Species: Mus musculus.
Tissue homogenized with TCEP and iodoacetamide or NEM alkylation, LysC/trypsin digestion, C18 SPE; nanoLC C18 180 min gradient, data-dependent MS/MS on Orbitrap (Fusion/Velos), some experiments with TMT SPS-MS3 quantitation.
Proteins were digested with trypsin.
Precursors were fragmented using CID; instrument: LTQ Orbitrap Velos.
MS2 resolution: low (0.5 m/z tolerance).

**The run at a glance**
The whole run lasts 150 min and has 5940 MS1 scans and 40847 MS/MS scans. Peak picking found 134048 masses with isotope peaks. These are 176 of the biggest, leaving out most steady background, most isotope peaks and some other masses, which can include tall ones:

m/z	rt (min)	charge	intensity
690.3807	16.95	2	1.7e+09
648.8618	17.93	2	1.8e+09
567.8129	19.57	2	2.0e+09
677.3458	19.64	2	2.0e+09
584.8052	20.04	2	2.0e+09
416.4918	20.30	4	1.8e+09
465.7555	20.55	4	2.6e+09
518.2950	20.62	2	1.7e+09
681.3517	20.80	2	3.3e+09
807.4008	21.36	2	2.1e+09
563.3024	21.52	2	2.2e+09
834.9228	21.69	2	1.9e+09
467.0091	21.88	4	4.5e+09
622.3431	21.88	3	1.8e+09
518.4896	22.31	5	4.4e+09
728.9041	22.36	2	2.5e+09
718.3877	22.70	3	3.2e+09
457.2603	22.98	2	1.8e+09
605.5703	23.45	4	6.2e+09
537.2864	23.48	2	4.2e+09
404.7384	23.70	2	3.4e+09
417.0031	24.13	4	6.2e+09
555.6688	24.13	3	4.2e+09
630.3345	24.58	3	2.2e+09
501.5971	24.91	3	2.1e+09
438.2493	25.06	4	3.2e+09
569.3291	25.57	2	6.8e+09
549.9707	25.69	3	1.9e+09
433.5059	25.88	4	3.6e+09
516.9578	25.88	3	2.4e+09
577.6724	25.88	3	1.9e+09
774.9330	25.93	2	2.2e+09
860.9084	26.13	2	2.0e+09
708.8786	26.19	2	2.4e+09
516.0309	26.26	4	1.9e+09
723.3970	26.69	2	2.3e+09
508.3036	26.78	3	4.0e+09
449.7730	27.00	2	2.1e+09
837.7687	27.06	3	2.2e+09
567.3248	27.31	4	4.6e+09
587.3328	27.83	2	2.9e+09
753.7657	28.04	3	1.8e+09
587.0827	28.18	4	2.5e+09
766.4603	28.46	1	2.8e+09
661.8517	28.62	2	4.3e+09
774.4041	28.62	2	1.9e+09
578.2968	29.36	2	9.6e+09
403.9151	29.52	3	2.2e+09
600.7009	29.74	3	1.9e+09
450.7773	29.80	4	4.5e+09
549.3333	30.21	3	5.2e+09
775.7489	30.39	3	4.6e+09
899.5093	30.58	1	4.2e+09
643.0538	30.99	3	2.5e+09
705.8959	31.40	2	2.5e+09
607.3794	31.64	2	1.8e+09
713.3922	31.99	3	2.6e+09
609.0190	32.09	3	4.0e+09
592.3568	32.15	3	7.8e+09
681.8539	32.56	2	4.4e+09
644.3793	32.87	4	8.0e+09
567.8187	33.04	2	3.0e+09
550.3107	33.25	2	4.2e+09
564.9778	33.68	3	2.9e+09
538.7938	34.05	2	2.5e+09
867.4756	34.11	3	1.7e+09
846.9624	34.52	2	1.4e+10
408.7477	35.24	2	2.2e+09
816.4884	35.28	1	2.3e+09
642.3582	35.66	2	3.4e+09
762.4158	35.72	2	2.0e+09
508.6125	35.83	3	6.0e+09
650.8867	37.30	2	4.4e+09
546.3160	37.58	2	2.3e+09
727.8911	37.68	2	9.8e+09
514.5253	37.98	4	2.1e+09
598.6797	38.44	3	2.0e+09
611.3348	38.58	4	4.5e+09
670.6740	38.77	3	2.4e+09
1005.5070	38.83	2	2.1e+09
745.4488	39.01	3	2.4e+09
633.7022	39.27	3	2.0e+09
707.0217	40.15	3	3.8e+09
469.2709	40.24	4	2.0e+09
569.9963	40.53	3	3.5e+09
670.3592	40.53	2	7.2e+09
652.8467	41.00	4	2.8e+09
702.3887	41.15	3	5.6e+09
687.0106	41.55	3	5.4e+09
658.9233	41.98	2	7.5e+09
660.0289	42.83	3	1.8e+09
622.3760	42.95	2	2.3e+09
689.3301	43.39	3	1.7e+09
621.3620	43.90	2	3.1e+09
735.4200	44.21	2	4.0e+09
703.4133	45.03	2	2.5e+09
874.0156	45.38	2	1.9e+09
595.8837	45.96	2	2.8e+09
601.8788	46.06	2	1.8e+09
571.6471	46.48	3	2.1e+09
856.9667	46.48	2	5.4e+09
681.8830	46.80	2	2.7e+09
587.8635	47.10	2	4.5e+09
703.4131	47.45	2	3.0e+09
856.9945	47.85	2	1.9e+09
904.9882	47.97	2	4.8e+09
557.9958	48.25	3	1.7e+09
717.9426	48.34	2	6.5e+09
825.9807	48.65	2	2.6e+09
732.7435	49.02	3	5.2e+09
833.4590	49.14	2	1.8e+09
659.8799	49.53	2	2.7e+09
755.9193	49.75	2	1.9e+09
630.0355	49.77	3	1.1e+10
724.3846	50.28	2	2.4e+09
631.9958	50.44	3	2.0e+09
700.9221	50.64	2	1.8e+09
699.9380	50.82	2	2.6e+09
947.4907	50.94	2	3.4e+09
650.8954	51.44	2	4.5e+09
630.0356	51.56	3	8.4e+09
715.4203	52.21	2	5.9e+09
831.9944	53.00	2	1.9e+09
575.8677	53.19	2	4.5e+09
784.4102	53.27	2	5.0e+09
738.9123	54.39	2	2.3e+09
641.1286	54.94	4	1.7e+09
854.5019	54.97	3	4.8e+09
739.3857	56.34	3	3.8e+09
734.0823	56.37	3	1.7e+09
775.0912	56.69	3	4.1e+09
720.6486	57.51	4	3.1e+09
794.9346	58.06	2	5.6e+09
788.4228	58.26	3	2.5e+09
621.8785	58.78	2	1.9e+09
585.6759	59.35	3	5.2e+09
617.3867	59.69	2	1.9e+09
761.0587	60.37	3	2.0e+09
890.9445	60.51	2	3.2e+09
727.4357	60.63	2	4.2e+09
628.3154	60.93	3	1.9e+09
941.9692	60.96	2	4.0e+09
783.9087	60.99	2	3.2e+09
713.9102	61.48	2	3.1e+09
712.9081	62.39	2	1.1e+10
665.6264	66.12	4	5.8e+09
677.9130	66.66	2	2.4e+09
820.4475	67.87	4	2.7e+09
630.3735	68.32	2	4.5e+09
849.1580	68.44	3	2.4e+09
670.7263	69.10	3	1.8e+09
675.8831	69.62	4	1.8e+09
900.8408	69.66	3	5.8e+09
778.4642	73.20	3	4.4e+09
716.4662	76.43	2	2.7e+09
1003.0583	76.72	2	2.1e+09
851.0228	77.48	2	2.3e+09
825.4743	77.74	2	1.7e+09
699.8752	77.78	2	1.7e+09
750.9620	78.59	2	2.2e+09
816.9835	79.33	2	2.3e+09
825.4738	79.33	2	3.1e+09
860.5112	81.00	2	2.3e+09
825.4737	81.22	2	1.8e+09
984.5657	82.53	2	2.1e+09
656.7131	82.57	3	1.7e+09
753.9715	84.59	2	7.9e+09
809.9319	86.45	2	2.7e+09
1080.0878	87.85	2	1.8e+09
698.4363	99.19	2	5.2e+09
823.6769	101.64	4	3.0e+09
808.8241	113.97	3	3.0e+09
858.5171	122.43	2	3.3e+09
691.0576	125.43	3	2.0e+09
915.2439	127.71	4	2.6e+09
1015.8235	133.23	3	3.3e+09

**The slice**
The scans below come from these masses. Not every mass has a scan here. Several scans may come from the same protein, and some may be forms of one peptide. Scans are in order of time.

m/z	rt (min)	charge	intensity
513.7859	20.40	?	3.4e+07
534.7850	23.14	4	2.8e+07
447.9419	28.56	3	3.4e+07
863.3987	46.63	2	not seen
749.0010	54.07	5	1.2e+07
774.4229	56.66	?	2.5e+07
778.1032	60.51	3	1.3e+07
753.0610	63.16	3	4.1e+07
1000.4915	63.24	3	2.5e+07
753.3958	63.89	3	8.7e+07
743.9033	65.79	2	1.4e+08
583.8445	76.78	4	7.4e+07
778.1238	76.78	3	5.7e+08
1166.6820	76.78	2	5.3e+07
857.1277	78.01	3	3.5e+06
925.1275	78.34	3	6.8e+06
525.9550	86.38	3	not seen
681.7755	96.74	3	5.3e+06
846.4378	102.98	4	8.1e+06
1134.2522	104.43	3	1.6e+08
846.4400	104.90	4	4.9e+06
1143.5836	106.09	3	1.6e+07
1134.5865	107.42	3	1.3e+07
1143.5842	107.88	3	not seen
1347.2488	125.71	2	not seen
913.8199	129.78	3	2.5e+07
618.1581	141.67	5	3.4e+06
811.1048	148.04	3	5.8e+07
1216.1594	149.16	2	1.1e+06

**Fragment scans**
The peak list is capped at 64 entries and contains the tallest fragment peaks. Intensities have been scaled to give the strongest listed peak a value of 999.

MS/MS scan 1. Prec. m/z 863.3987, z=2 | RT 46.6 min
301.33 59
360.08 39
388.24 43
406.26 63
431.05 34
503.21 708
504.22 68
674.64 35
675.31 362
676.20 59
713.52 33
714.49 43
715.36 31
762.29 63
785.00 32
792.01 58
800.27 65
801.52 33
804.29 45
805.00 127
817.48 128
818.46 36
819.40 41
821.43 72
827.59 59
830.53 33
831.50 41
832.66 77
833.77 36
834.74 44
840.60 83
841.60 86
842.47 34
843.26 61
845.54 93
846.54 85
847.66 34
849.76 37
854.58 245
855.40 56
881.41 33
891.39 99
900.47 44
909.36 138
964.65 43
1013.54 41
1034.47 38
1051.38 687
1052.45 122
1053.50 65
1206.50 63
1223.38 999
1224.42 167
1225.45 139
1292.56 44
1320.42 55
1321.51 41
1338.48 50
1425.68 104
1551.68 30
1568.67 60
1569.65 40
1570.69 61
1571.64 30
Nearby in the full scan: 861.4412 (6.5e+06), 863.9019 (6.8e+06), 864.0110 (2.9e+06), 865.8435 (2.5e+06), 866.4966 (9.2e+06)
Ranked matches: {"(tmt)-ASN(deam)GDSFPWNNMR": "99%"}
From: Endoplasmic reticulum aminopeptidase 1 (Erap1, Q9EQH2)
Ion assignments:
ion	m/z
y6	817.48
y8	1051.38
y10	1223.38
y11	1338.48
y12	1425.68
b1	301.33
b2	388.24
b3	503.21
b5	675.31
b6	762.29
b7	909.36
b12	1551.68
y6-17	800.27
y8-17	1034.47
y10-17	1206.50
y11-18	1320.42
b7-18	891.39
a2	360.08
a7	881.41
parent-18^2+	854.58
b3 iso1	504.22
b5 iso1	676.20
y6 iso1	818.46
y8 iso1	1052.45
y10 iso1	1224.42

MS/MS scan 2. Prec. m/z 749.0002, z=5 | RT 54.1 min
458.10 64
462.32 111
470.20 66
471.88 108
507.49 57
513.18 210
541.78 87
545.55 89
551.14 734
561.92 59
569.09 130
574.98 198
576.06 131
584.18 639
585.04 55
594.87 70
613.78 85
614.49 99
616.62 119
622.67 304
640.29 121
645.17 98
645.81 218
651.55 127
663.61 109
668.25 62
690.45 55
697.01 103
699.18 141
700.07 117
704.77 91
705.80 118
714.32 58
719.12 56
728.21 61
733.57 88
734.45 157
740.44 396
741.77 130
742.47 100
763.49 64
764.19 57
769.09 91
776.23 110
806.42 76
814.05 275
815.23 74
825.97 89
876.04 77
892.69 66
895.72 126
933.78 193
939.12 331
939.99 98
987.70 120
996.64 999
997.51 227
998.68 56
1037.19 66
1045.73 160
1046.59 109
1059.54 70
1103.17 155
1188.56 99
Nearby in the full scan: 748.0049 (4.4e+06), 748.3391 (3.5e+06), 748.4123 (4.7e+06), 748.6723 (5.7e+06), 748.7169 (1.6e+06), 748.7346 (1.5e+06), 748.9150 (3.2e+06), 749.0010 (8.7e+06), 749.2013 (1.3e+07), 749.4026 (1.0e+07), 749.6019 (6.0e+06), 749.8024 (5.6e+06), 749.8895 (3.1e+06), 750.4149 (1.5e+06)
Ranked matches: {"(tmt)-K(tmt)LLEAHEEQNVDSYTEAVK(tmt)EYDSISR": "99%"}
From: Alpha-soluble NSF attachment protein (Napa, Q9DB05)
Ion assignments:
ion	m/z
y4	462.32
y6	740.44
y9^2+	663.61
y10^2+	699.18
y11^2+	763.49
y12^2+	814.05
y13^2+	895.72
y14^2+	939.12
y15^2+	996.64
y17^2+	1103.17
b4^2+	471.88
b5^2+	507.49
b9^2+	769.09
b10^2+	825.97
b13^3+	651.55
y16-18^2+	1037.19

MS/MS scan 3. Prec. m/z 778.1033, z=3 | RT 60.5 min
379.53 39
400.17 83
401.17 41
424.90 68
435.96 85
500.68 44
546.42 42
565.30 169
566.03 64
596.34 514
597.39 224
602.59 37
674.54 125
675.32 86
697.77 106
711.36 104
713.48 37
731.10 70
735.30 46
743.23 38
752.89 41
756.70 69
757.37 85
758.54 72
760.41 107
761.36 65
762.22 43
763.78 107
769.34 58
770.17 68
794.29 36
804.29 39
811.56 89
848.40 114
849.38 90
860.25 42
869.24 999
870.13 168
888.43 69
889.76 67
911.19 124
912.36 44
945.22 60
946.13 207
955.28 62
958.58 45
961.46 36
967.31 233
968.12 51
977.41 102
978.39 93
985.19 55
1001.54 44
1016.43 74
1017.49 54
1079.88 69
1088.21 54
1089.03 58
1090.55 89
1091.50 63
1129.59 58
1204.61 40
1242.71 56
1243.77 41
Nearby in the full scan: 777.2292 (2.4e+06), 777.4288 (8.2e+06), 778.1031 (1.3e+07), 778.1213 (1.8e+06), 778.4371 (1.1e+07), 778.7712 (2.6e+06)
Ranked matches: {"(tmt)-QTSQTLQLLIEHDPVPQR": "99%"}
From: LIM domain kinase 2 (Limk2, O54785)
Ion assignments:
ion	m/z
y3	400.17
y5	596.34
y6	711.36
y7	848.40
y8	977.41
y9	1090.55
b6	888.43
b7	1016.43
b8	1129.59
b8^2+	565.30
b9	1242.71
b12^2+	811.56
b13^2+	869.24
b15^2+	967.31
b5-18	757.37
y5 iso1	597.39
b7 iso1	1017.49
y9 iso1	1091.50
b9 iso1	1243.77

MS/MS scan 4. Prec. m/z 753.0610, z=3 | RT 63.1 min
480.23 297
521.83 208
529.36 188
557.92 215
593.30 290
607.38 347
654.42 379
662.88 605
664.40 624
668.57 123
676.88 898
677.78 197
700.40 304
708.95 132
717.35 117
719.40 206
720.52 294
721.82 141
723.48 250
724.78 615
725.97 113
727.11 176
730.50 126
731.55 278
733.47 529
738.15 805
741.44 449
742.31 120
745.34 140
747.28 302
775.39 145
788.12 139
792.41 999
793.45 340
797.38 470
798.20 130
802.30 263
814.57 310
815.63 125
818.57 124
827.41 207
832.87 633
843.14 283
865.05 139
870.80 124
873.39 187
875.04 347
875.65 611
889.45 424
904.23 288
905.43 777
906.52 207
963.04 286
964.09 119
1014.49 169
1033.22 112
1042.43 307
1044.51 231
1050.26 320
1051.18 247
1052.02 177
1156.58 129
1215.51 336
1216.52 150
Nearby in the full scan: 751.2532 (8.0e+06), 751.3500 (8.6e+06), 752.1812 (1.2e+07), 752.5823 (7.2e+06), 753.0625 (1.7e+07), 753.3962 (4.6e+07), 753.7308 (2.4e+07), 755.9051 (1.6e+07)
Ranked matches: {"(tmt)-TVVSEQC(nem)NHLQAIFASR": "99%"}
From: Glypican-4 (Gpc4, P51655)
Ion assignments:
ion	m/z
y4	480.23
y5	593.30
y6	664.40
y7	792.41
y8	905.43
y9^2+	521.83
y10	1156.58
y14^2+	865.05
b3	529.36
b5	745.34
b6	873.39
b8	1215.51
b9^2+	676.88
b10^2+	733.47
b11^2+	797.38
b12^2+	832.87
b13^2+	889.45
b14^2+	963.04
y7-17	775.39
a5	717.35
y9 or b16^2+	1042.43
parent-18^3+	747.28
y7 iso1	793.45
y8 iso1	906.52
b8 iso1	1216.52

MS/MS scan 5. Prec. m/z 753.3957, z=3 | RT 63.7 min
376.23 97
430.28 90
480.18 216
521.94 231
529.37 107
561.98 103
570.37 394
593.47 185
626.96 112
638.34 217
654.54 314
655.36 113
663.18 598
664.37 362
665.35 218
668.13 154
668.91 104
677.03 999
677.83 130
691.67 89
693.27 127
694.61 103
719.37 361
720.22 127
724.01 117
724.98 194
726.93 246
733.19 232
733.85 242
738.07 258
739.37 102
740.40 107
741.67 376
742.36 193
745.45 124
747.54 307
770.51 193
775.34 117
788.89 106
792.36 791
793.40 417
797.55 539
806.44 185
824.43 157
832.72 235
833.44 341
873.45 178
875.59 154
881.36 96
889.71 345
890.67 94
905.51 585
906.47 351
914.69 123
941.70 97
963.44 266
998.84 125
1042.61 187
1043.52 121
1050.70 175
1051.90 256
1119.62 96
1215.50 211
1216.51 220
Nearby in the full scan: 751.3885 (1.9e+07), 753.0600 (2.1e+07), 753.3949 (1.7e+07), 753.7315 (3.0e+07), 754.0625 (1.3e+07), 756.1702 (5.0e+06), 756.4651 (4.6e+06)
Ranked matches: {"(tmt)-TVVSEQC(nem)NHLQAIFASR picked at isotope +1": "90%", "(tmt)-TVVSEQC(nem)N(deam)HLQAIFASR": "5%"}
The extra dalton could be deamidation or an isotope peak.
From: Glypican-4 (Gpc4, P51655)
Ion assignments (first sequence):
ion	m/z
y4	480.18
y5	593.47
y7	792.36
y8	905.51
y9	1042.61
y9^2+	521.94
y11^2+	693.27
y15^2+	914.69
b2	430.28
b3	529.37
b5	745.45
b6	873.45
b8	1215.50
b9^2+	677.03
b10^2+	733.85
b11^2+	797.55
b13^2+	889.71
b15^2+	998.84
y7 iso1	793.40
y8 iso1	906.47
y9 iso1	1043.52

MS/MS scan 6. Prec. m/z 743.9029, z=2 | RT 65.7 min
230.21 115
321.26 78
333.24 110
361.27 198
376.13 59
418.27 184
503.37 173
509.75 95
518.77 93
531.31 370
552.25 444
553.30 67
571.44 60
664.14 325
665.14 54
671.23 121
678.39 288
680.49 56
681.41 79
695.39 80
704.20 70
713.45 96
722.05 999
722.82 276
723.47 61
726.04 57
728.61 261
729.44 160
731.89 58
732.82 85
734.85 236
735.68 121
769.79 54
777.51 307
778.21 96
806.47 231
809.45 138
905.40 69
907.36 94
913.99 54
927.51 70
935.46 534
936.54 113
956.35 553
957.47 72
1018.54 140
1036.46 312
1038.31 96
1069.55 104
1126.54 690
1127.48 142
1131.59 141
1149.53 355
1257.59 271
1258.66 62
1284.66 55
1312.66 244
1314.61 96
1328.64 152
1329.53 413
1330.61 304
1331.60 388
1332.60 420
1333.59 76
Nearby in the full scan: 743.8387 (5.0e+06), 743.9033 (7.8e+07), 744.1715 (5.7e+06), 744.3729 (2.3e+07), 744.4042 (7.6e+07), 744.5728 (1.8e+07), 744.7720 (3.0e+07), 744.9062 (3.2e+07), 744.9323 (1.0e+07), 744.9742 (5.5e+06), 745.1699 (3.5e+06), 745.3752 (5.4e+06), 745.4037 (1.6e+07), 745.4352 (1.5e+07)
Ranked matches: {"(tmt)-MGIFQETLYR": "99%"}
From: Nucleotide sugar transporter SLC35B4 (Slc35b4, Q8CIA5)
Ion assignments:
ion	m/z
y4	552.25
y5	681.41
y6	809.45
y7	956.35
y8	1069.55
y9	1126.54
b1	361.27
b2	418.27
b3	531.31
b4	678.39
b5	806.47
b6	935.46
b7	1036.46
b8	1149.53
b9	1312.66
y2-17	321.26
b7-18	1018.54
b8-18	1131.59
a1	333.24
a3	503.37
a9	1284.66
parent-18^2+	734.85
y4 iso1	553.30
b6 iso1	936.54
y7 iso1	957.47
y9 iso1	1127.48

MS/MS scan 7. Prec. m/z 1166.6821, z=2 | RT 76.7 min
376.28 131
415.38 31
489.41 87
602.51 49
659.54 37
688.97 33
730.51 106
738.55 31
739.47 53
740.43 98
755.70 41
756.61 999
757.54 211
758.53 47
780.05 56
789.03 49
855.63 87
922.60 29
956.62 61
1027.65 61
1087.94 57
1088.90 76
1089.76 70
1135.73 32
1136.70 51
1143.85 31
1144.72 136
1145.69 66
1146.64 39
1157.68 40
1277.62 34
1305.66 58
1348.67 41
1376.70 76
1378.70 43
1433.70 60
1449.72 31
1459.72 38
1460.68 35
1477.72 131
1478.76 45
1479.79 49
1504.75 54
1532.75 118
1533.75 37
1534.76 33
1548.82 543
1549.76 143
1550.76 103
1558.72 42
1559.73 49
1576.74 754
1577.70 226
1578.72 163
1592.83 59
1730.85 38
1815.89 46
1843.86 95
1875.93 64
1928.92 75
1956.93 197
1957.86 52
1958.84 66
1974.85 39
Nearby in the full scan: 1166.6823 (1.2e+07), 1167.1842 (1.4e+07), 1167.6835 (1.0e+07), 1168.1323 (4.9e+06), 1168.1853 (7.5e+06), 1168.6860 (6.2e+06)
Ranked matches: {"(tmt)-ARPGEITGYMATVPGLLK(tmt)": "99%"}
From: Myeloid-associated differentiation marker (Myadm, O35682)
Ion assignments:
ion	m/z
y1	376.28
y2	489.41
y3	602.51
y4	659.54
y5	756.61
y6	855.63
y7	956.62
y8	1027.65
y11	1378.70
y12	1479.79
y13	1592.83
y16	1875.93
b5	740.43
b10	1305.66
b11	1376.70
b12	1477.72
b13	1576.74
b15	1730.85
b16	1843.86
b17	1956.93
y5-18	738.55
b12-18	1459.72
b12-18^2+	730.51
b13-18	1558.72
b13-17	1559.73
a10	1277.62
a11	1348.67
a12	1449.72
a13	1548.82
a16	1815.89
y5 iso1	757.54
b12 iso1	1478.76
b13 iso1	1577.70
b17 iso1	1957.86

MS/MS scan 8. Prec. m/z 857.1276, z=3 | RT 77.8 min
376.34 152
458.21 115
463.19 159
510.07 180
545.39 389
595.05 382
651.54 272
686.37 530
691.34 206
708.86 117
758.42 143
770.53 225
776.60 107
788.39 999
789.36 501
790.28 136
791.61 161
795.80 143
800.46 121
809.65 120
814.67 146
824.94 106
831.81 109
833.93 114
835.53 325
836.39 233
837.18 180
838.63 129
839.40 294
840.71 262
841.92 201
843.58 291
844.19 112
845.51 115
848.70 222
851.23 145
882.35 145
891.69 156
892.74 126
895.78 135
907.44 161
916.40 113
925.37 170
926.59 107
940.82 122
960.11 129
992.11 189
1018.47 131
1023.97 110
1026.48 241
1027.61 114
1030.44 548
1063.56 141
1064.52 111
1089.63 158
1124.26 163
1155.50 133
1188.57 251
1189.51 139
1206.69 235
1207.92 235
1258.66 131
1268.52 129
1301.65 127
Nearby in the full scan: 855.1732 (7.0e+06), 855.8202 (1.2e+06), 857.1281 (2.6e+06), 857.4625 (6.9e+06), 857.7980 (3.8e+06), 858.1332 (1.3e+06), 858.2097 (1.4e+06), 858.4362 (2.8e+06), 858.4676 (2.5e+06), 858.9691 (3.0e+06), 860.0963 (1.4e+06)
Ranked matches: {"(tmt)-QTETSLEAVLLETHPC(nem)SK(tmt)": "99%"}
From: Proteasome assembly chaperone 1 (Psmg1, Q9JK23)
Ion assignments:
ion	m/z
y1	376.34
y3	691.34
y4	788.39
y5	925.37
y6	1026.48
y7	1155.50
y8	1268.52
y11^2+	776.60
b7	1018.47
b8^2+	545.39
b9	1188.57
b9^2+	595.05
b10	1301.65
b10^2+	651.54
b14^2+	891.69
y5-18	907.44
y2 or y5^2+	463.19
parent-18^3+	851.23
y4 iso1	789.36
y6 iso1	1027.61
b9 iso1	1189.51

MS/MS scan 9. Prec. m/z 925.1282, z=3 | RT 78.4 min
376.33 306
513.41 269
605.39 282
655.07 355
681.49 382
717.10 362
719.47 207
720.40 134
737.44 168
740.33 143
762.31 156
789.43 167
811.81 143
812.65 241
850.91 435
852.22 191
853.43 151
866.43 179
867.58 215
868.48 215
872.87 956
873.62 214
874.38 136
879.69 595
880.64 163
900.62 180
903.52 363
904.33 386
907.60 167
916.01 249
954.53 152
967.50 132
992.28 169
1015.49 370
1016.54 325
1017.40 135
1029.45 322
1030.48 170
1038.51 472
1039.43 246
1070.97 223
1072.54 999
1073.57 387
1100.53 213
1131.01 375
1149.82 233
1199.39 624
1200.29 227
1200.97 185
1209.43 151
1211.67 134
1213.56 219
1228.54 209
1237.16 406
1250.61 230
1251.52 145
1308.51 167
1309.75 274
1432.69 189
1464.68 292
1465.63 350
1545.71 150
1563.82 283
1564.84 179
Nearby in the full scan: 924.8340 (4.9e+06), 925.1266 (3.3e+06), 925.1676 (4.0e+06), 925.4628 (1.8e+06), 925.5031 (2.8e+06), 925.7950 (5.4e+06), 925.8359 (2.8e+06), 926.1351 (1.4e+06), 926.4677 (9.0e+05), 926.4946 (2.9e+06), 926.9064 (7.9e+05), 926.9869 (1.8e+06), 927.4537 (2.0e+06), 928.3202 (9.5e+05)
Ranked matches: {"(tmt)-FNEVSC(nem)QQAAIQAYEDM(ox)VK(tmt)": "99%"}
From: Ferroptosis suppressor protein 1 (Aifm2, Q8BUE4)
Ion assignments:
ion	m/z
y1	376.33
y4	737.44
y5	866.43
y6	1029.45
y7	1100.53
y8	1228.54
b4	719.47
b9^2+	681.49
b10	1432.69
b10^2+	717.10
b11	1545.71
b13^2+	872.87
b14^2+	954.53
y3-17	605.39
y8-17	1211.67
b5-17	789.43
y18^2+ or b18^2+	1199.39
y6 iso1	1030.48

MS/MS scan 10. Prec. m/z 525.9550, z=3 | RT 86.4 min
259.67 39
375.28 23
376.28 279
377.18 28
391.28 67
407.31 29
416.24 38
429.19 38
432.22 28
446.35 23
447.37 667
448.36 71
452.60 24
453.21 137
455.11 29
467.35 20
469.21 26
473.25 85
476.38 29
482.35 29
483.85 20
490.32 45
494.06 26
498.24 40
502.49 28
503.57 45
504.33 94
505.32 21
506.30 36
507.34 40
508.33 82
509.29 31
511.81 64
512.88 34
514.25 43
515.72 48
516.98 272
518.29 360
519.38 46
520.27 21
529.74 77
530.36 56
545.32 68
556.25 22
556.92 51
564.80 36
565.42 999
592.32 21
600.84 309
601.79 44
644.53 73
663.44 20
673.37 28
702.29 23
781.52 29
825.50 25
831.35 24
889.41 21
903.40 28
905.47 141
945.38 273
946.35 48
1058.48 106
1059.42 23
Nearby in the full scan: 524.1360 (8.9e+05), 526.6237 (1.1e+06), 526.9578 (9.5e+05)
Ranked matches: {"LPMGMTAENLAAK(tmt)": "99%"}
From: 3-ketoacyl-CoA thiolase, mitochondrial (Acaa2, Q8BWT1)
Ion assignments:
ion	m/z
y1	376.28
y2	447.37
y3	518.29
b7	702.29
b8	831.35
b9	945.38
b10	1058.48
b10^2+	529.74
b11^2+	565.42
b12^2+	600.84
y7^2+ or b9^2+	473.25
y1 iso1	377.18
y2 iso1	448.36
y3 iso1	519.38
b9 iso1	946.35
b10 iso1	1059.42

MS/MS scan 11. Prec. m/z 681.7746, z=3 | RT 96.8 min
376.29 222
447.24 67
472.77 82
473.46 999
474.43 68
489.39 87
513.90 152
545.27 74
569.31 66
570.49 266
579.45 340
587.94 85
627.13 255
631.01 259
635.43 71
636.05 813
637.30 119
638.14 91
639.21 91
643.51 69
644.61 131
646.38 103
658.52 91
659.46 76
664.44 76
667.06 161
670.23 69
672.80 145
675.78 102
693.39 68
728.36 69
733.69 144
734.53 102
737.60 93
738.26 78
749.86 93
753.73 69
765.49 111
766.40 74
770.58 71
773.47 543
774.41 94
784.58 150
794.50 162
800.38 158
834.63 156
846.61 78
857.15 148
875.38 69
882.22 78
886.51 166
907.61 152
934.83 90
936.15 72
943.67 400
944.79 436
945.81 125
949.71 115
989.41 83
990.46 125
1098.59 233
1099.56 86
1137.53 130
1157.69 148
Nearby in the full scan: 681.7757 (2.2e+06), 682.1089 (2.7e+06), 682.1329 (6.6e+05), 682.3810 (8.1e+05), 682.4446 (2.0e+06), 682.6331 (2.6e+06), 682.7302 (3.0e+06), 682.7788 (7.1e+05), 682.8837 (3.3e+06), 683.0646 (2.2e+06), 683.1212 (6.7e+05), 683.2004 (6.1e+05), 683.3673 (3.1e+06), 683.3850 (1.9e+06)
Ranked matches: {"(tmt)-TITIDIPDVLK(tmt)K(tmt)": "99%"}
From: MSL complex subunit 3 (Msl3, Q9WVG9)
Ion assignments:
ion	m/z
y1	376.29
y3	846.61
y4^2+	473.46
y6	1157.69
y6^2+	579.45
y7^2+	636.05
y8^2+	693.39
y9^2+	749.86
y10^2+	800.38
y11^2+	857.15
b3	545.27
b4	658.52
b5	773.47
b6	886.51
b8	1098.59
b11^2+	834.63
y6-18^2+	570.49
parent-18^3+	675.78
b5 iso1	774.41
b8 iso1	1099.56

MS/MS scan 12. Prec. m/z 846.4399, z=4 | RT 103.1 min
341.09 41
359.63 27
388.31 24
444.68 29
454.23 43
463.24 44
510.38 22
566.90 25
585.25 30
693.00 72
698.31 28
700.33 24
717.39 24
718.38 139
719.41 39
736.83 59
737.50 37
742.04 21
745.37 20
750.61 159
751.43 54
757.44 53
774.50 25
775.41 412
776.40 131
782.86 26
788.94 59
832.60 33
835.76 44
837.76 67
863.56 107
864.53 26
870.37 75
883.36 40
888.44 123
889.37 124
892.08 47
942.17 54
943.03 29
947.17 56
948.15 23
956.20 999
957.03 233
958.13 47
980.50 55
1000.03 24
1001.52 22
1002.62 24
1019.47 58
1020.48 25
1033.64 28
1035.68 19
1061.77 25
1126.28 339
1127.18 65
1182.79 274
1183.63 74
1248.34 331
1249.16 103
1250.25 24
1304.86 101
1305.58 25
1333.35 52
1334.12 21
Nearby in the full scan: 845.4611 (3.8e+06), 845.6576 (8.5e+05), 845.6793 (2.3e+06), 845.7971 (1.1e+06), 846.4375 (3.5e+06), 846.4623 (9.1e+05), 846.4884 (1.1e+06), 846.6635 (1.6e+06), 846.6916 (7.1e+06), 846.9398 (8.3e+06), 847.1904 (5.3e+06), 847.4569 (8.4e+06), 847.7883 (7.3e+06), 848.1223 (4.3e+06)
Ranked matches: {"(tmt)-NIFSFYLNRDPEGQPGGELMLGGTD(-h2o)SK(tmt)": "60%", "(tmt)-NIFSFYLNRDPEGQPGGELMLGGT(-h2o)DSK(tmt)": "20%"}
Same sequence; the site is what is uncertain.
From: Cathepsin D (Ctsd, P18242)
Ion assignments (first sequence):
ion	m/z
y2	463.24
y5	718.38
y6	775.41
y7	888.44
y8	1019.47
y13^2+	736.83
y18^2+	1000.03
b10^2+	750.61
b12^2+	863.56
b14^2+	956.20
b18^2+	1126.28
b20^2+	1248.34
b21^2+	1304.86
b22^2+	1333.35
y5-18	700.33
b19^2+ or y21-18^2+	1182.79
y5 iso1	719.41
y6 iso1	776.40
y8 iso1	1020.48

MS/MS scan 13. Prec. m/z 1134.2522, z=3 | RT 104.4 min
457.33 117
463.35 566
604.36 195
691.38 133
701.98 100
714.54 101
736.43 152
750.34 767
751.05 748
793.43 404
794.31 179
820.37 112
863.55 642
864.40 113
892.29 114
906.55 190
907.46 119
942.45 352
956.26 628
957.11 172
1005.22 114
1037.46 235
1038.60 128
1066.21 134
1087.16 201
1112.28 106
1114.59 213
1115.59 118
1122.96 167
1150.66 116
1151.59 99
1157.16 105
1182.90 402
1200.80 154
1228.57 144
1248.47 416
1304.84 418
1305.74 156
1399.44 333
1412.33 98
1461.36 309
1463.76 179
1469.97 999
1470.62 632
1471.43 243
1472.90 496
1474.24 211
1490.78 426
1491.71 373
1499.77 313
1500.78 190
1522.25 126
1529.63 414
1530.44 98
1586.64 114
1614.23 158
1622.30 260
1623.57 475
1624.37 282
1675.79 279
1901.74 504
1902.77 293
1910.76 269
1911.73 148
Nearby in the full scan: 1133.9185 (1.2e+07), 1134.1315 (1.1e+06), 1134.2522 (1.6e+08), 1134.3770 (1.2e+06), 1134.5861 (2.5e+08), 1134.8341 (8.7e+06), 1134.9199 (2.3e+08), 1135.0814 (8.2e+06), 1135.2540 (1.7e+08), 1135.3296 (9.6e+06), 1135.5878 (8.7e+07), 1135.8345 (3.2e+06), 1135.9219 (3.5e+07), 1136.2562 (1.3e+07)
Ranked matches: {"(tmt)-NIFSFYLNRDPEGQPGGELMLGGTDSK(tmt)": "99%"}
From: Cathepsin D (Ctsd, P18242)
Ion assignments:
ion	m/z
y2	463.35
y5	736.43
y6	793.43
y7	906.55
y8	1037.46
y9	1150.66
y13	1490.78
y15	1675.79
y17	1901.74
y19^2+	1087.16
y21^2+	1200.80
y24^2+	1399.44
y25^2+	1472.90
y26^2+	1529.63
b2	457.33
b3	604.36
b4	691.38
b7	1114.59
b8	1228.57
b10	1499.77
b10^2+	750.34
b12^2+	863.55
b13^2+	892.29
b14	1910.76
b14^2+	956.26
b19^2+	1182.90
b20^2+	1248.47
b21^2+	1304.84
b24^2+	1412.33
b25^2+	1469.97
y25-18^2+	1463.76
b5-18	820.37
y6 iso1	794.31
y7 iso1	907.46
y8 iso1	1038.60
b7 iso1	1115.59
y9 iso1	1151.59
y13 iso1	1491.71
b10 iso1	1500.78
y17 iso1	1902.77
b14 iso1	1911.73

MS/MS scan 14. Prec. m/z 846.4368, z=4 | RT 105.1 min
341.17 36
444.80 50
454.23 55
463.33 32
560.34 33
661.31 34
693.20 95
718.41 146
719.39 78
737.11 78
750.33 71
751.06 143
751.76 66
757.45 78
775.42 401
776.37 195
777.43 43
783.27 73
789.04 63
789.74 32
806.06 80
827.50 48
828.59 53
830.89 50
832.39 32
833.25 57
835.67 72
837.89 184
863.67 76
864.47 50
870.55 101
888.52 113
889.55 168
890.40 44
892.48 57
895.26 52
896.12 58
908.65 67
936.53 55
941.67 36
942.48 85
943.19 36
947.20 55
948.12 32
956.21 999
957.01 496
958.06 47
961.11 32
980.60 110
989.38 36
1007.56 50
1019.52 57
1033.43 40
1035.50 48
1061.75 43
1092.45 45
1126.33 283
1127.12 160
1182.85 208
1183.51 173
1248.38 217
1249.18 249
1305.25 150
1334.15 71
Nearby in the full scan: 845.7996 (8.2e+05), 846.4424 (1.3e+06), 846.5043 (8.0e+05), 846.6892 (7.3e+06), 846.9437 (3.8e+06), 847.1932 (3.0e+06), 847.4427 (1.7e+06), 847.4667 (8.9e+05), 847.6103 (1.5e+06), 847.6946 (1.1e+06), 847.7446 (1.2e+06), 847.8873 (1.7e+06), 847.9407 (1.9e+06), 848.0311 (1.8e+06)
Relative to scan 13, the neutral mass is about 18.02 Da lighter. Shared peaks include scan 13's b14^2+, b20^2+ and y2. Shifted by that mass: that scan's y5 to 718.41, y6 to 775.42, y7 to 888.52, y8 to 1019.52.
Ranked matches: {"(tmt)-NIFSFYLNRDPEGQPGGELMLGGTD(-h2o)SK(tmt)": "70%", "(tmt)-NIFSFYLNRDPEGQPGGELMLGGT(-h2o)DSK(tmt)": "15%", "(tmt)-NIFSFYLNRDPEGQPGGELMLGGTDS(-h2o)K(tmt)": "5%"}
Same sequence; the site is what is uncertain.
From: Cathepsin D (Ctsd, P18242)
Ion assignments (first sequence):
ion	m/z
y2	463.33
y3	560.34
y4	661.31
y5	718.41
y6	775.42
y7	888.52
y8	1019.52
y13^2+	737.11
y17^2+	942.48
b9^2+	693.20
b14^2+	956.21
b17^2+	1061.75
b20^2+	1248.38
y7-18	870.55
b18^2+ or y20-18^2+	1126.33
b19^2+ or y21-18^2+	1182.85
y5 iso1	719.39
y6 iso1	776.37

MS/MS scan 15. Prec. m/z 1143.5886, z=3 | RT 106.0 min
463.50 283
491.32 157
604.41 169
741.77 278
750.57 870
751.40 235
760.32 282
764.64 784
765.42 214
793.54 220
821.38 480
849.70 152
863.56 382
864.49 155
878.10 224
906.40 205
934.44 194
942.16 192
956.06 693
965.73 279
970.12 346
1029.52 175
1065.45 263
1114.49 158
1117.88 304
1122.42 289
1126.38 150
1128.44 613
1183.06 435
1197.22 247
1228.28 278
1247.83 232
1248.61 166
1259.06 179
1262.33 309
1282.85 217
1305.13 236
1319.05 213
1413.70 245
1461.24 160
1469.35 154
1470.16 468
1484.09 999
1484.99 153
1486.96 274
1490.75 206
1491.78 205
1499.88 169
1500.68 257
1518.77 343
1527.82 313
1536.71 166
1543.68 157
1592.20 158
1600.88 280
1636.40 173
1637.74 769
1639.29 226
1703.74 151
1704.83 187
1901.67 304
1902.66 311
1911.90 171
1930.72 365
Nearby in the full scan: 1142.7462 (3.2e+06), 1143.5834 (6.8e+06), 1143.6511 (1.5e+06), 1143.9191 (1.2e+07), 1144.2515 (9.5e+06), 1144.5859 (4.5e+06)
Ranked matches: {"(tmt)-NIFSFYLNRDPEGQPGGELMLGGTDS(fo)K(tmt)": "45%", "(tmt)-NIFSFYLNRDPEGQPGGELMLGGT(fo)DSK(tmt)": "40%"}
Same sequence; the site is what is uncertain.
From: Cathepsin D (Ctsd, P18242)
Ion assignments (first sequence):
ion	m/z
y2	491.32
y5	764.64
y6	821.38
y7	934.44
y8	1065.45
y13	1518.77
y13^2+	760.32
y15	1703.74
y17^2+	965.73
y25^2+	1486.96
y26^2+	1543.68
y26^3+	1029.52
b3	604.41
b7	1114.49
b10	1499.88
b10^2+	750.57
b12^2+	863.56
b14^2+	956.06
b18^2+	1126.38
b19^2+	1183.06
b21^2+	1305.13
b25^2+	1470.16
y15 iso1	1704.83

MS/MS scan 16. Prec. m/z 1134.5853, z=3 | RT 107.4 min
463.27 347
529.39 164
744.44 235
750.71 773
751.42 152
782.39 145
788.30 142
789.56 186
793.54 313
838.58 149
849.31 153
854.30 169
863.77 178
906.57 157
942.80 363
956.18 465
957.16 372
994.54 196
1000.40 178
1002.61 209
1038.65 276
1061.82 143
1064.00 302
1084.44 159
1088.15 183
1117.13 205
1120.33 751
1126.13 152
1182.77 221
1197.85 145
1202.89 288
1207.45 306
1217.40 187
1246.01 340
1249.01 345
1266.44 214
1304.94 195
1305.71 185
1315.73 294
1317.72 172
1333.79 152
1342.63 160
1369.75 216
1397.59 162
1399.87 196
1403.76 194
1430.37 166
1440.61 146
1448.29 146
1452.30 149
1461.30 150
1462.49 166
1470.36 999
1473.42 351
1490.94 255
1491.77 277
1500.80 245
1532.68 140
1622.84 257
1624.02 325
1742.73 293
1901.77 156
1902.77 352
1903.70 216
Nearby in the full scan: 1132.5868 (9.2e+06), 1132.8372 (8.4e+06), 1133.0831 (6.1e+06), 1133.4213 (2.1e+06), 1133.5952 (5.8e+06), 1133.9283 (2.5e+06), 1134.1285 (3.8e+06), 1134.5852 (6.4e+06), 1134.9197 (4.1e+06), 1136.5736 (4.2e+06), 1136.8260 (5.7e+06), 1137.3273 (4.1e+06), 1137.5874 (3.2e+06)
Ranked matches: {"(tmt)-NIFSFYLN(deam)RDPEGQPGGELMLGGTDSK(tmt)": "25%", "(tmt)-N(deam)IFSFYLNRDPEGQPGGELMLGGTDSK(tmt)": "20%", "(tmt)-NIFSFYLNRDPEGQPGGELMLGGTDSK(tmt) picked at isotope +1": "15%"}
From: Cathepsin D (Ctsd, P18242), if the peptide is right
Ion assignments (first sequence):
ion	m/z
y2	463.27
y6	793.54
y7	906.57
y13	1490.94
y24^2+	1399.87
y25^2+	1473.42
b10	1500.80
b20^2+	1249.01
b22^2+	1333.79
b25^2+	1470.36
b24-18^2+	1403.76
b25-18^2+	1461.30
b5 or y15^2+	838.58
y13 iso1	1491.77

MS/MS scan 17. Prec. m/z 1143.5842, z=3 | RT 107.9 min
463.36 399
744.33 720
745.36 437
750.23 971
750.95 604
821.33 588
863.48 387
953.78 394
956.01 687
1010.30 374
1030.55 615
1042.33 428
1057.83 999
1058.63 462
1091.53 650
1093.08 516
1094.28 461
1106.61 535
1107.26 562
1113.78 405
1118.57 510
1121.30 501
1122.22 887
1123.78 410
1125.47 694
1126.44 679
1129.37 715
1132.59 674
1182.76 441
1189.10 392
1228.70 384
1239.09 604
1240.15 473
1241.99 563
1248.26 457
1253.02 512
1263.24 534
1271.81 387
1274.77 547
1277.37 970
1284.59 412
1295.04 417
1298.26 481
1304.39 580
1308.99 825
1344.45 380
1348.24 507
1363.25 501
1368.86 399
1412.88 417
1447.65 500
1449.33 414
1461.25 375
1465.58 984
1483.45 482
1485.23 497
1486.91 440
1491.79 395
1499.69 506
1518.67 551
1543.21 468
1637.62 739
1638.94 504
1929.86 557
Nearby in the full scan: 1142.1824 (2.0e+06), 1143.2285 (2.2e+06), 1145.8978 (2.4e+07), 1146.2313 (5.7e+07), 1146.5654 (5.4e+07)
Ranked matches: {"(tmt)-NIFSFYLNRDPEGQPGGELMLGGT(fo)DSK(tmt)": "35%"}
From: Cathepsin D (Ctsd, P18242), if the peptide is right
Ion assignments:
ion	m/z
y2	463.36
y6	821.33
y13	1518.67
y17	1929.86
y25^2+	1486.91
y26^2+	1543.21
b8	1228.70
b10	1499.69
b12^2+	863.48
b14^2+	956.01
b19^2+	1182.76
b20^2+	1248.26

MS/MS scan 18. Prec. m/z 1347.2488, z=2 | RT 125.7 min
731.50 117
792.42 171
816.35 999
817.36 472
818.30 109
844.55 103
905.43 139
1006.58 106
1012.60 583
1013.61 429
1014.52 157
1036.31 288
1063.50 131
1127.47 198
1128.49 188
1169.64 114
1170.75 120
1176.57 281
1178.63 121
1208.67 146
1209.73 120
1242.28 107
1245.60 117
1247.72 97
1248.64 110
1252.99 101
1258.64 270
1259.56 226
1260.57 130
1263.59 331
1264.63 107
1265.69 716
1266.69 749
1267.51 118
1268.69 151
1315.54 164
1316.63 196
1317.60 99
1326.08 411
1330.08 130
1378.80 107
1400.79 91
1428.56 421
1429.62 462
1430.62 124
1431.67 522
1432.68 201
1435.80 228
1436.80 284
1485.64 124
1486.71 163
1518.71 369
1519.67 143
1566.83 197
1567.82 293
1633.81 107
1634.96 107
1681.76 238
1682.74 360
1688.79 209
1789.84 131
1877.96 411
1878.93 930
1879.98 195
Ranked matches: {"(tmt)-VSGC(nem)DPTIMGIGPVPAINGALK(tmt)": "90%"}
From: 3-ketoacyl-CoA thiolase, mitochondrial (Acaa2, Q8BWT1)
Ion assignments:
ion	m/z
y5	731.50
y6	844.55
y8	1012.60
y10	1208.67
y11	1265.69
y12	1378.80
y13	1435.80
y14	1566.83
y17	1877.96
b5	816.35
b8	1127.47
b9	1258.64
b10	1315.54
b11	1428.56
b12	1485.64
b14	1681.76
y11-18	1247.72
y11-17	1248.64
b5 iso1	817.36
y8 iso1	1013.61
y10 iso1	1209.73
b9 iso1	1259.56
b11 iso1	1429.62

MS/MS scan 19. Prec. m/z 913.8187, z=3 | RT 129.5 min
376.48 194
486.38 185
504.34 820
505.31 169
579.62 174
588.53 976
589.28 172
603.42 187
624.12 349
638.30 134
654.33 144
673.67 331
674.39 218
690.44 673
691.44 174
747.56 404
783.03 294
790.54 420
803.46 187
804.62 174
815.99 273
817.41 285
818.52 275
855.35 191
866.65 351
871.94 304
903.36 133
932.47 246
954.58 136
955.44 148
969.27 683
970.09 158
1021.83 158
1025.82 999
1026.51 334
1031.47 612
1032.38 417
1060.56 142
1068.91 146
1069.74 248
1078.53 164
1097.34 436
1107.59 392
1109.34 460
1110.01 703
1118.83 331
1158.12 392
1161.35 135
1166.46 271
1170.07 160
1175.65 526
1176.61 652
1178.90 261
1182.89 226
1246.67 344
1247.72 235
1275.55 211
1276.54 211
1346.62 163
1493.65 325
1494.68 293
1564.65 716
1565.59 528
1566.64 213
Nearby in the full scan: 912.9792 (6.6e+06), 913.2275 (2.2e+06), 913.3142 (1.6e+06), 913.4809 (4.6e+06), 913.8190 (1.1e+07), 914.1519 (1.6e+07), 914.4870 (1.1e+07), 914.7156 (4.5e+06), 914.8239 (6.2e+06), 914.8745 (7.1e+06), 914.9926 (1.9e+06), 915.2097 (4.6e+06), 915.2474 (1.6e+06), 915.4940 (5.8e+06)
Ranked matches: {"(tmt)-DMDLIDVN(deam)EAFAPQFLSVQK(tmt)": "90%"}
From: 3-ketoacyl-CoA thiolase, mitochondrial (Acaa2, Q8BWT1)
Ion assignments:
ion	m/z
y2	504.34
y3	603.42
y4	690.44
y5	803.46
y7	1078.53
y8	1175.65
y8^2+	588.53
y9	1246.67
y9^2+	624.12
y13^2+	855.35
b5	817.41
b6	932.47
b7	1031.47
b9	1275.55
b9^2+	638.30
b10	1346.62
b10^2+	673.67
b11	1493.65
b11^2+	747.56
b12	1564.65
b12^2+	783.03
b15^2+	969.27
b16^2+	1025.82
b17^2+	1068.91
b18^2+	1118.83
b19^2+	1182.89
y2 iso1	505.31
y4 iso1	691.44
b7 iso1	1032.38
y9 iso1	1247.72
b9 iso1	1276.54
b11 iso1	1494.68
b12 iso1	1565.59

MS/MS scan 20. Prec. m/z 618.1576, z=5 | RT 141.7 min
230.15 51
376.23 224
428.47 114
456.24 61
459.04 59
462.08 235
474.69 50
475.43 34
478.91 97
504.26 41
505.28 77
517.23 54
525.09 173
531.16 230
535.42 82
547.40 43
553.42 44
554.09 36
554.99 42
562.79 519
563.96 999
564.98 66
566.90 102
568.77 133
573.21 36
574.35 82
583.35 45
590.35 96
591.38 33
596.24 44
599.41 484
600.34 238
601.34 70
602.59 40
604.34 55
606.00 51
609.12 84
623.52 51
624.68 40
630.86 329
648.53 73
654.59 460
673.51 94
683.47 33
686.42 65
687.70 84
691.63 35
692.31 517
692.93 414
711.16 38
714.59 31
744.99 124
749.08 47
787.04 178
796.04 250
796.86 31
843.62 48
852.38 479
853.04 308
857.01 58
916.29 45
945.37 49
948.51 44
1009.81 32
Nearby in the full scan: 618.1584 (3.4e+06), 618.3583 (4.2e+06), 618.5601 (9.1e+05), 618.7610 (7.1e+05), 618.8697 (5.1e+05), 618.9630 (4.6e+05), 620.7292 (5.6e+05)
Ranked matches: {"(tmt)-FGLDLK(tmt)LEDTLWAGLTDQHVK(tmt)": "99%"}
From: 3-ketoacyl-CoA thiolase, mitochondrial (Acaa2, Q8BWT1)
Ion assignments:
ion	m/z
y1	376.23
y2	475.43
y5^2+	428.47
y6^2+	478.91
y7^2+	535.42
y8^2+	563.96
y9^2+	599.41
y10^2+	692.31
y10^3+	462.08
y11^2+	749.08
y13^2+	857.01
b3	547.40
b6^2+	566.90
b10^2+	796.04
b11^2+	852.38
b14^2+	1009.81
b10-18^2+	787.04

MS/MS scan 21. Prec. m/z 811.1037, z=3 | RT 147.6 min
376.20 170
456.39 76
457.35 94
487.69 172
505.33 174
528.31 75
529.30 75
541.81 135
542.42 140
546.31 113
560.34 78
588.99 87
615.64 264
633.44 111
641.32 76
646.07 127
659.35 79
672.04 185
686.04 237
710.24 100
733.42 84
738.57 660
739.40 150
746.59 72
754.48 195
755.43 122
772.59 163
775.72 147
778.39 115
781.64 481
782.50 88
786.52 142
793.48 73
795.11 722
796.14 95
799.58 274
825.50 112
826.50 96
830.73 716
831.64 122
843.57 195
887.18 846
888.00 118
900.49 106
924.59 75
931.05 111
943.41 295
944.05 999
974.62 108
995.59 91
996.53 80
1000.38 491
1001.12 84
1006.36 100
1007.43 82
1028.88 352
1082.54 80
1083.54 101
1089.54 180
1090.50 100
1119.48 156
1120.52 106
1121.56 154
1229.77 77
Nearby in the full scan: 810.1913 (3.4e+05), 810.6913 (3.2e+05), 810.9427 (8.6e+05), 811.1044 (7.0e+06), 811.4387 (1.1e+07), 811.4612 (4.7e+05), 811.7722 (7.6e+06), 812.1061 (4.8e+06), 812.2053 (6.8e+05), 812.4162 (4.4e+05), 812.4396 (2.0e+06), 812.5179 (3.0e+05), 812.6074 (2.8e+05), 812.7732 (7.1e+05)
Ranked matches: {"(tmt)-YAVGSAC(nem)IGGGQGIALIIQNTA": "90%"}
From: 3-ketoacyl-CoA thiolase, mitochondrial (Acaa2, Q8BWT1)
Ion assignments:
ion	m/z
y5	546.31
y6	659.35
y7	772.59
y8	843.57
b6	778.39
b7	1006.36
b8	1119.48
b8^2+	560.34
b11^2+	646.07
b12^2+	710.24
b13^2+	738.57
b14^2+	795.11
b15^2+	830.73
b16^2+	887.18
b18^2+	1000.38
y5-18	528.31
y5-17	529.30
y6-18	641.32
y7-18	754.48
y8-18	825.50
y10-18	995.59
y7-18 iso1	755.43
b7 iso1	1007.43
b8 iso1	1120.52

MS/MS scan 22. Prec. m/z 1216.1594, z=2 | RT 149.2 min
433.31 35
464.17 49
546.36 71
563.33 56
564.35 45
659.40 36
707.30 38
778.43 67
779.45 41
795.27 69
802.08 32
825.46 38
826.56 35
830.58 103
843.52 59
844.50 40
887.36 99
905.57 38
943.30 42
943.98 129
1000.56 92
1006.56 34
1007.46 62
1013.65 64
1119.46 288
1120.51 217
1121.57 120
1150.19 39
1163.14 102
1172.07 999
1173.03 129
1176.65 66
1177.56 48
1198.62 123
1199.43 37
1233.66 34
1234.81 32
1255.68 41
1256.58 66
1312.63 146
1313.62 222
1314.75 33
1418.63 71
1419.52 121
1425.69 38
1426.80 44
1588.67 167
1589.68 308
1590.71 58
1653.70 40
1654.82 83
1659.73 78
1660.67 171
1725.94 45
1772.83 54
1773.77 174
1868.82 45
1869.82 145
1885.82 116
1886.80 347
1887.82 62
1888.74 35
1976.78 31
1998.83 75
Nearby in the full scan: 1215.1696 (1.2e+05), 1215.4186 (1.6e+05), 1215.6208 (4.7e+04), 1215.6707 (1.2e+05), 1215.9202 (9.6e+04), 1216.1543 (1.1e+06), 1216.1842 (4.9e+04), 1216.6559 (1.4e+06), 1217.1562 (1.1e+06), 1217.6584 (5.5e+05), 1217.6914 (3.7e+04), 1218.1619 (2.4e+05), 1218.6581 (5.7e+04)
The same neutral mass as scan 21, in a different charge state, but 2 min later. Shared peaks include scan 21's b6, b8, y6 and y8.
Ranked matches: {"(tmt)-YAVGSAC(nem)IGGGQGIALIIQNTA": "90%"}
From: 3-ketoacyl-CoA thiolase, mitochondrial (Acaa2, Q8BWT1)
Ion assignments:
ion	m/z
y4	433.31
y6	659.40
y8	843.52
y10	1013.65
y12	1198.62
y13	1255.68
y14	1312.63
y15	1425.69
y16	1653.70
b2	464.17
b3	563.33
b5	707.30
b6	778.43
b8	1119.46
b10	1233.66
b12	1418.63
b14	1588.67
b15	1659.73
b16	1772.83
b17	1885.82
y8-18	825.46
b6 iso1	779.45
y8 iso1	844.50
b8 iso1	1120.51
y12 iso1	1199.43
b10 iso1	1234.81

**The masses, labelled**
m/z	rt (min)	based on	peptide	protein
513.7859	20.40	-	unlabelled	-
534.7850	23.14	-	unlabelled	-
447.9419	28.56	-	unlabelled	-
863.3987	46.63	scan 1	(tmt)-ASN(deam)GDSFPWNNMR	Erap1
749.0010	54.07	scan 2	(tmt)-K(tmt)LLEAHEEQNVDSYTEAVK(tmt)EYDSISR	Napa
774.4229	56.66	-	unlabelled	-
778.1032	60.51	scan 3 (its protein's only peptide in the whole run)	(tmt)-QTSQTLQLLIEHDPVPQR	Limk2 (rests on one peptide)
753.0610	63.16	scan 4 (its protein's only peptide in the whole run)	(tmt)-TVVSEQC(nem)NHLQAIFASR	Gpc4 (rests on one peptide)
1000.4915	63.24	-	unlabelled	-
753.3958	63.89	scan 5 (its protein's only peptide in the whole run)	(tmt)-TVVSEQC(nem)NHLQAIFASR picked at isotope +1	Gpc4 (rests on one peptide)
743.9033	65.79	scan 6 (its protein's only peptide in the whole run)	(tmt)-MGIFQETLYR	Slc35b4 (rests on one peptide)
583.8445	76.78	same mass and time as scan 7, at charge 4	(tmt)-ARPGEITGYMATVPGLLK(tmt)	Myadm
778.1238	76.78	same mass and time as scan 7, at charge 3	(tmt)-ARPGEITGYMATVPGLLK(tmt)	Myadm
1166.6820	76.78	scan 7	(tmt)-ARPGEITGYMATVPGLLK(tmt)	Myadm
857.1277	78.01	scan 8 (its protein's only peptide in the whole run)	(tmt)-QTETSLEAVLLETHPC(nem)SK(tmt)	Psmg1 (rests on one peptide)
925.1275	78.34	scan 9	(tmt)-FNEVSC(nem)QQAAIQAYEDM(ox)VK(tmt)	Aifm2
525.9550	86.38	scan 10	LPMGMTAENLAAK(tmt)	Acaa2
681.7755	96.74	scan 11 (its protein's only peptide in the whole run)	(tmt)-TITIDIPDVLK(tmt)K(tmt)	Msl3 (rests on one peptide)
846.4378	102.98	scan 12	(tmt)-NIFSFYLNRDPEGQPGGELMLGGTD(-h2o)SK(tmt) (site uncertain)	Ctsd
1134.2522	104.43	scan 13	(tmt)-NIFSFYLNRDPEGQPGGELMLGGTDSK(tmt)	Ctsd
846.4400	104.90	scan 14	(tmt)-NIFSFYLNRDPEGQPGGELMLGGTD(-h2o)SK(tmt) (site uncertain)	Ctsd
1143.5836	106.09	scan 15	(tmt)-NIFSFYLNRDPEGQPGGELMLGGTDS(fo)K(tmt) (site uncertain)	Ctsd
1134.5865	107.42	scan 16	(tmt)-NIFSFYLN(deam)RDPEGQPGGELMLGGTDSK(tmt) (only a guess)	Ctsd, if the peptide is right
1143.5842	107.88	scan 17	(tmt)-NIFSFYLNRDPEGQPGGELMLGGT(fo)DSK(tmt) (only a guess)	Ctsd, if the peptide is right
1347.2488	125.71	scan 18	(tmt)-VSGC(nem)DPTIMGIGPVPAINGALK(tmt)	Acaa2
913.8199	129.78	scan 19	(tmt)-DMDLIDVN(deam)EAFAPQFLSVQK(tmt)	Acaa2
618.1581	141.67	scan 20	(tmt)-FGLDLK(tmt)LEDTLWAGLTDQHVK(tmt)	Acaa2
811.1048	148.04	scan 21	(tmt)-YAVGSAC(nem)IGGGQGIALIIQNTA	Acaa2
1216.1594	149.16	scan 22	(tmt)-YAVGSAC(nem)IGGGQGIALIIQNTA	Acaa2

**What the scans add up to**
- Scans 10, 18, 19, 20, 21 and 22: 5 peptides of 3-ketoacyl-CoA thiolase, mitochondrial (Acaa2, Q8BWT1). These scans cover residues 138-171, 284-305, 313-332 and 376-397 of its 397 residues.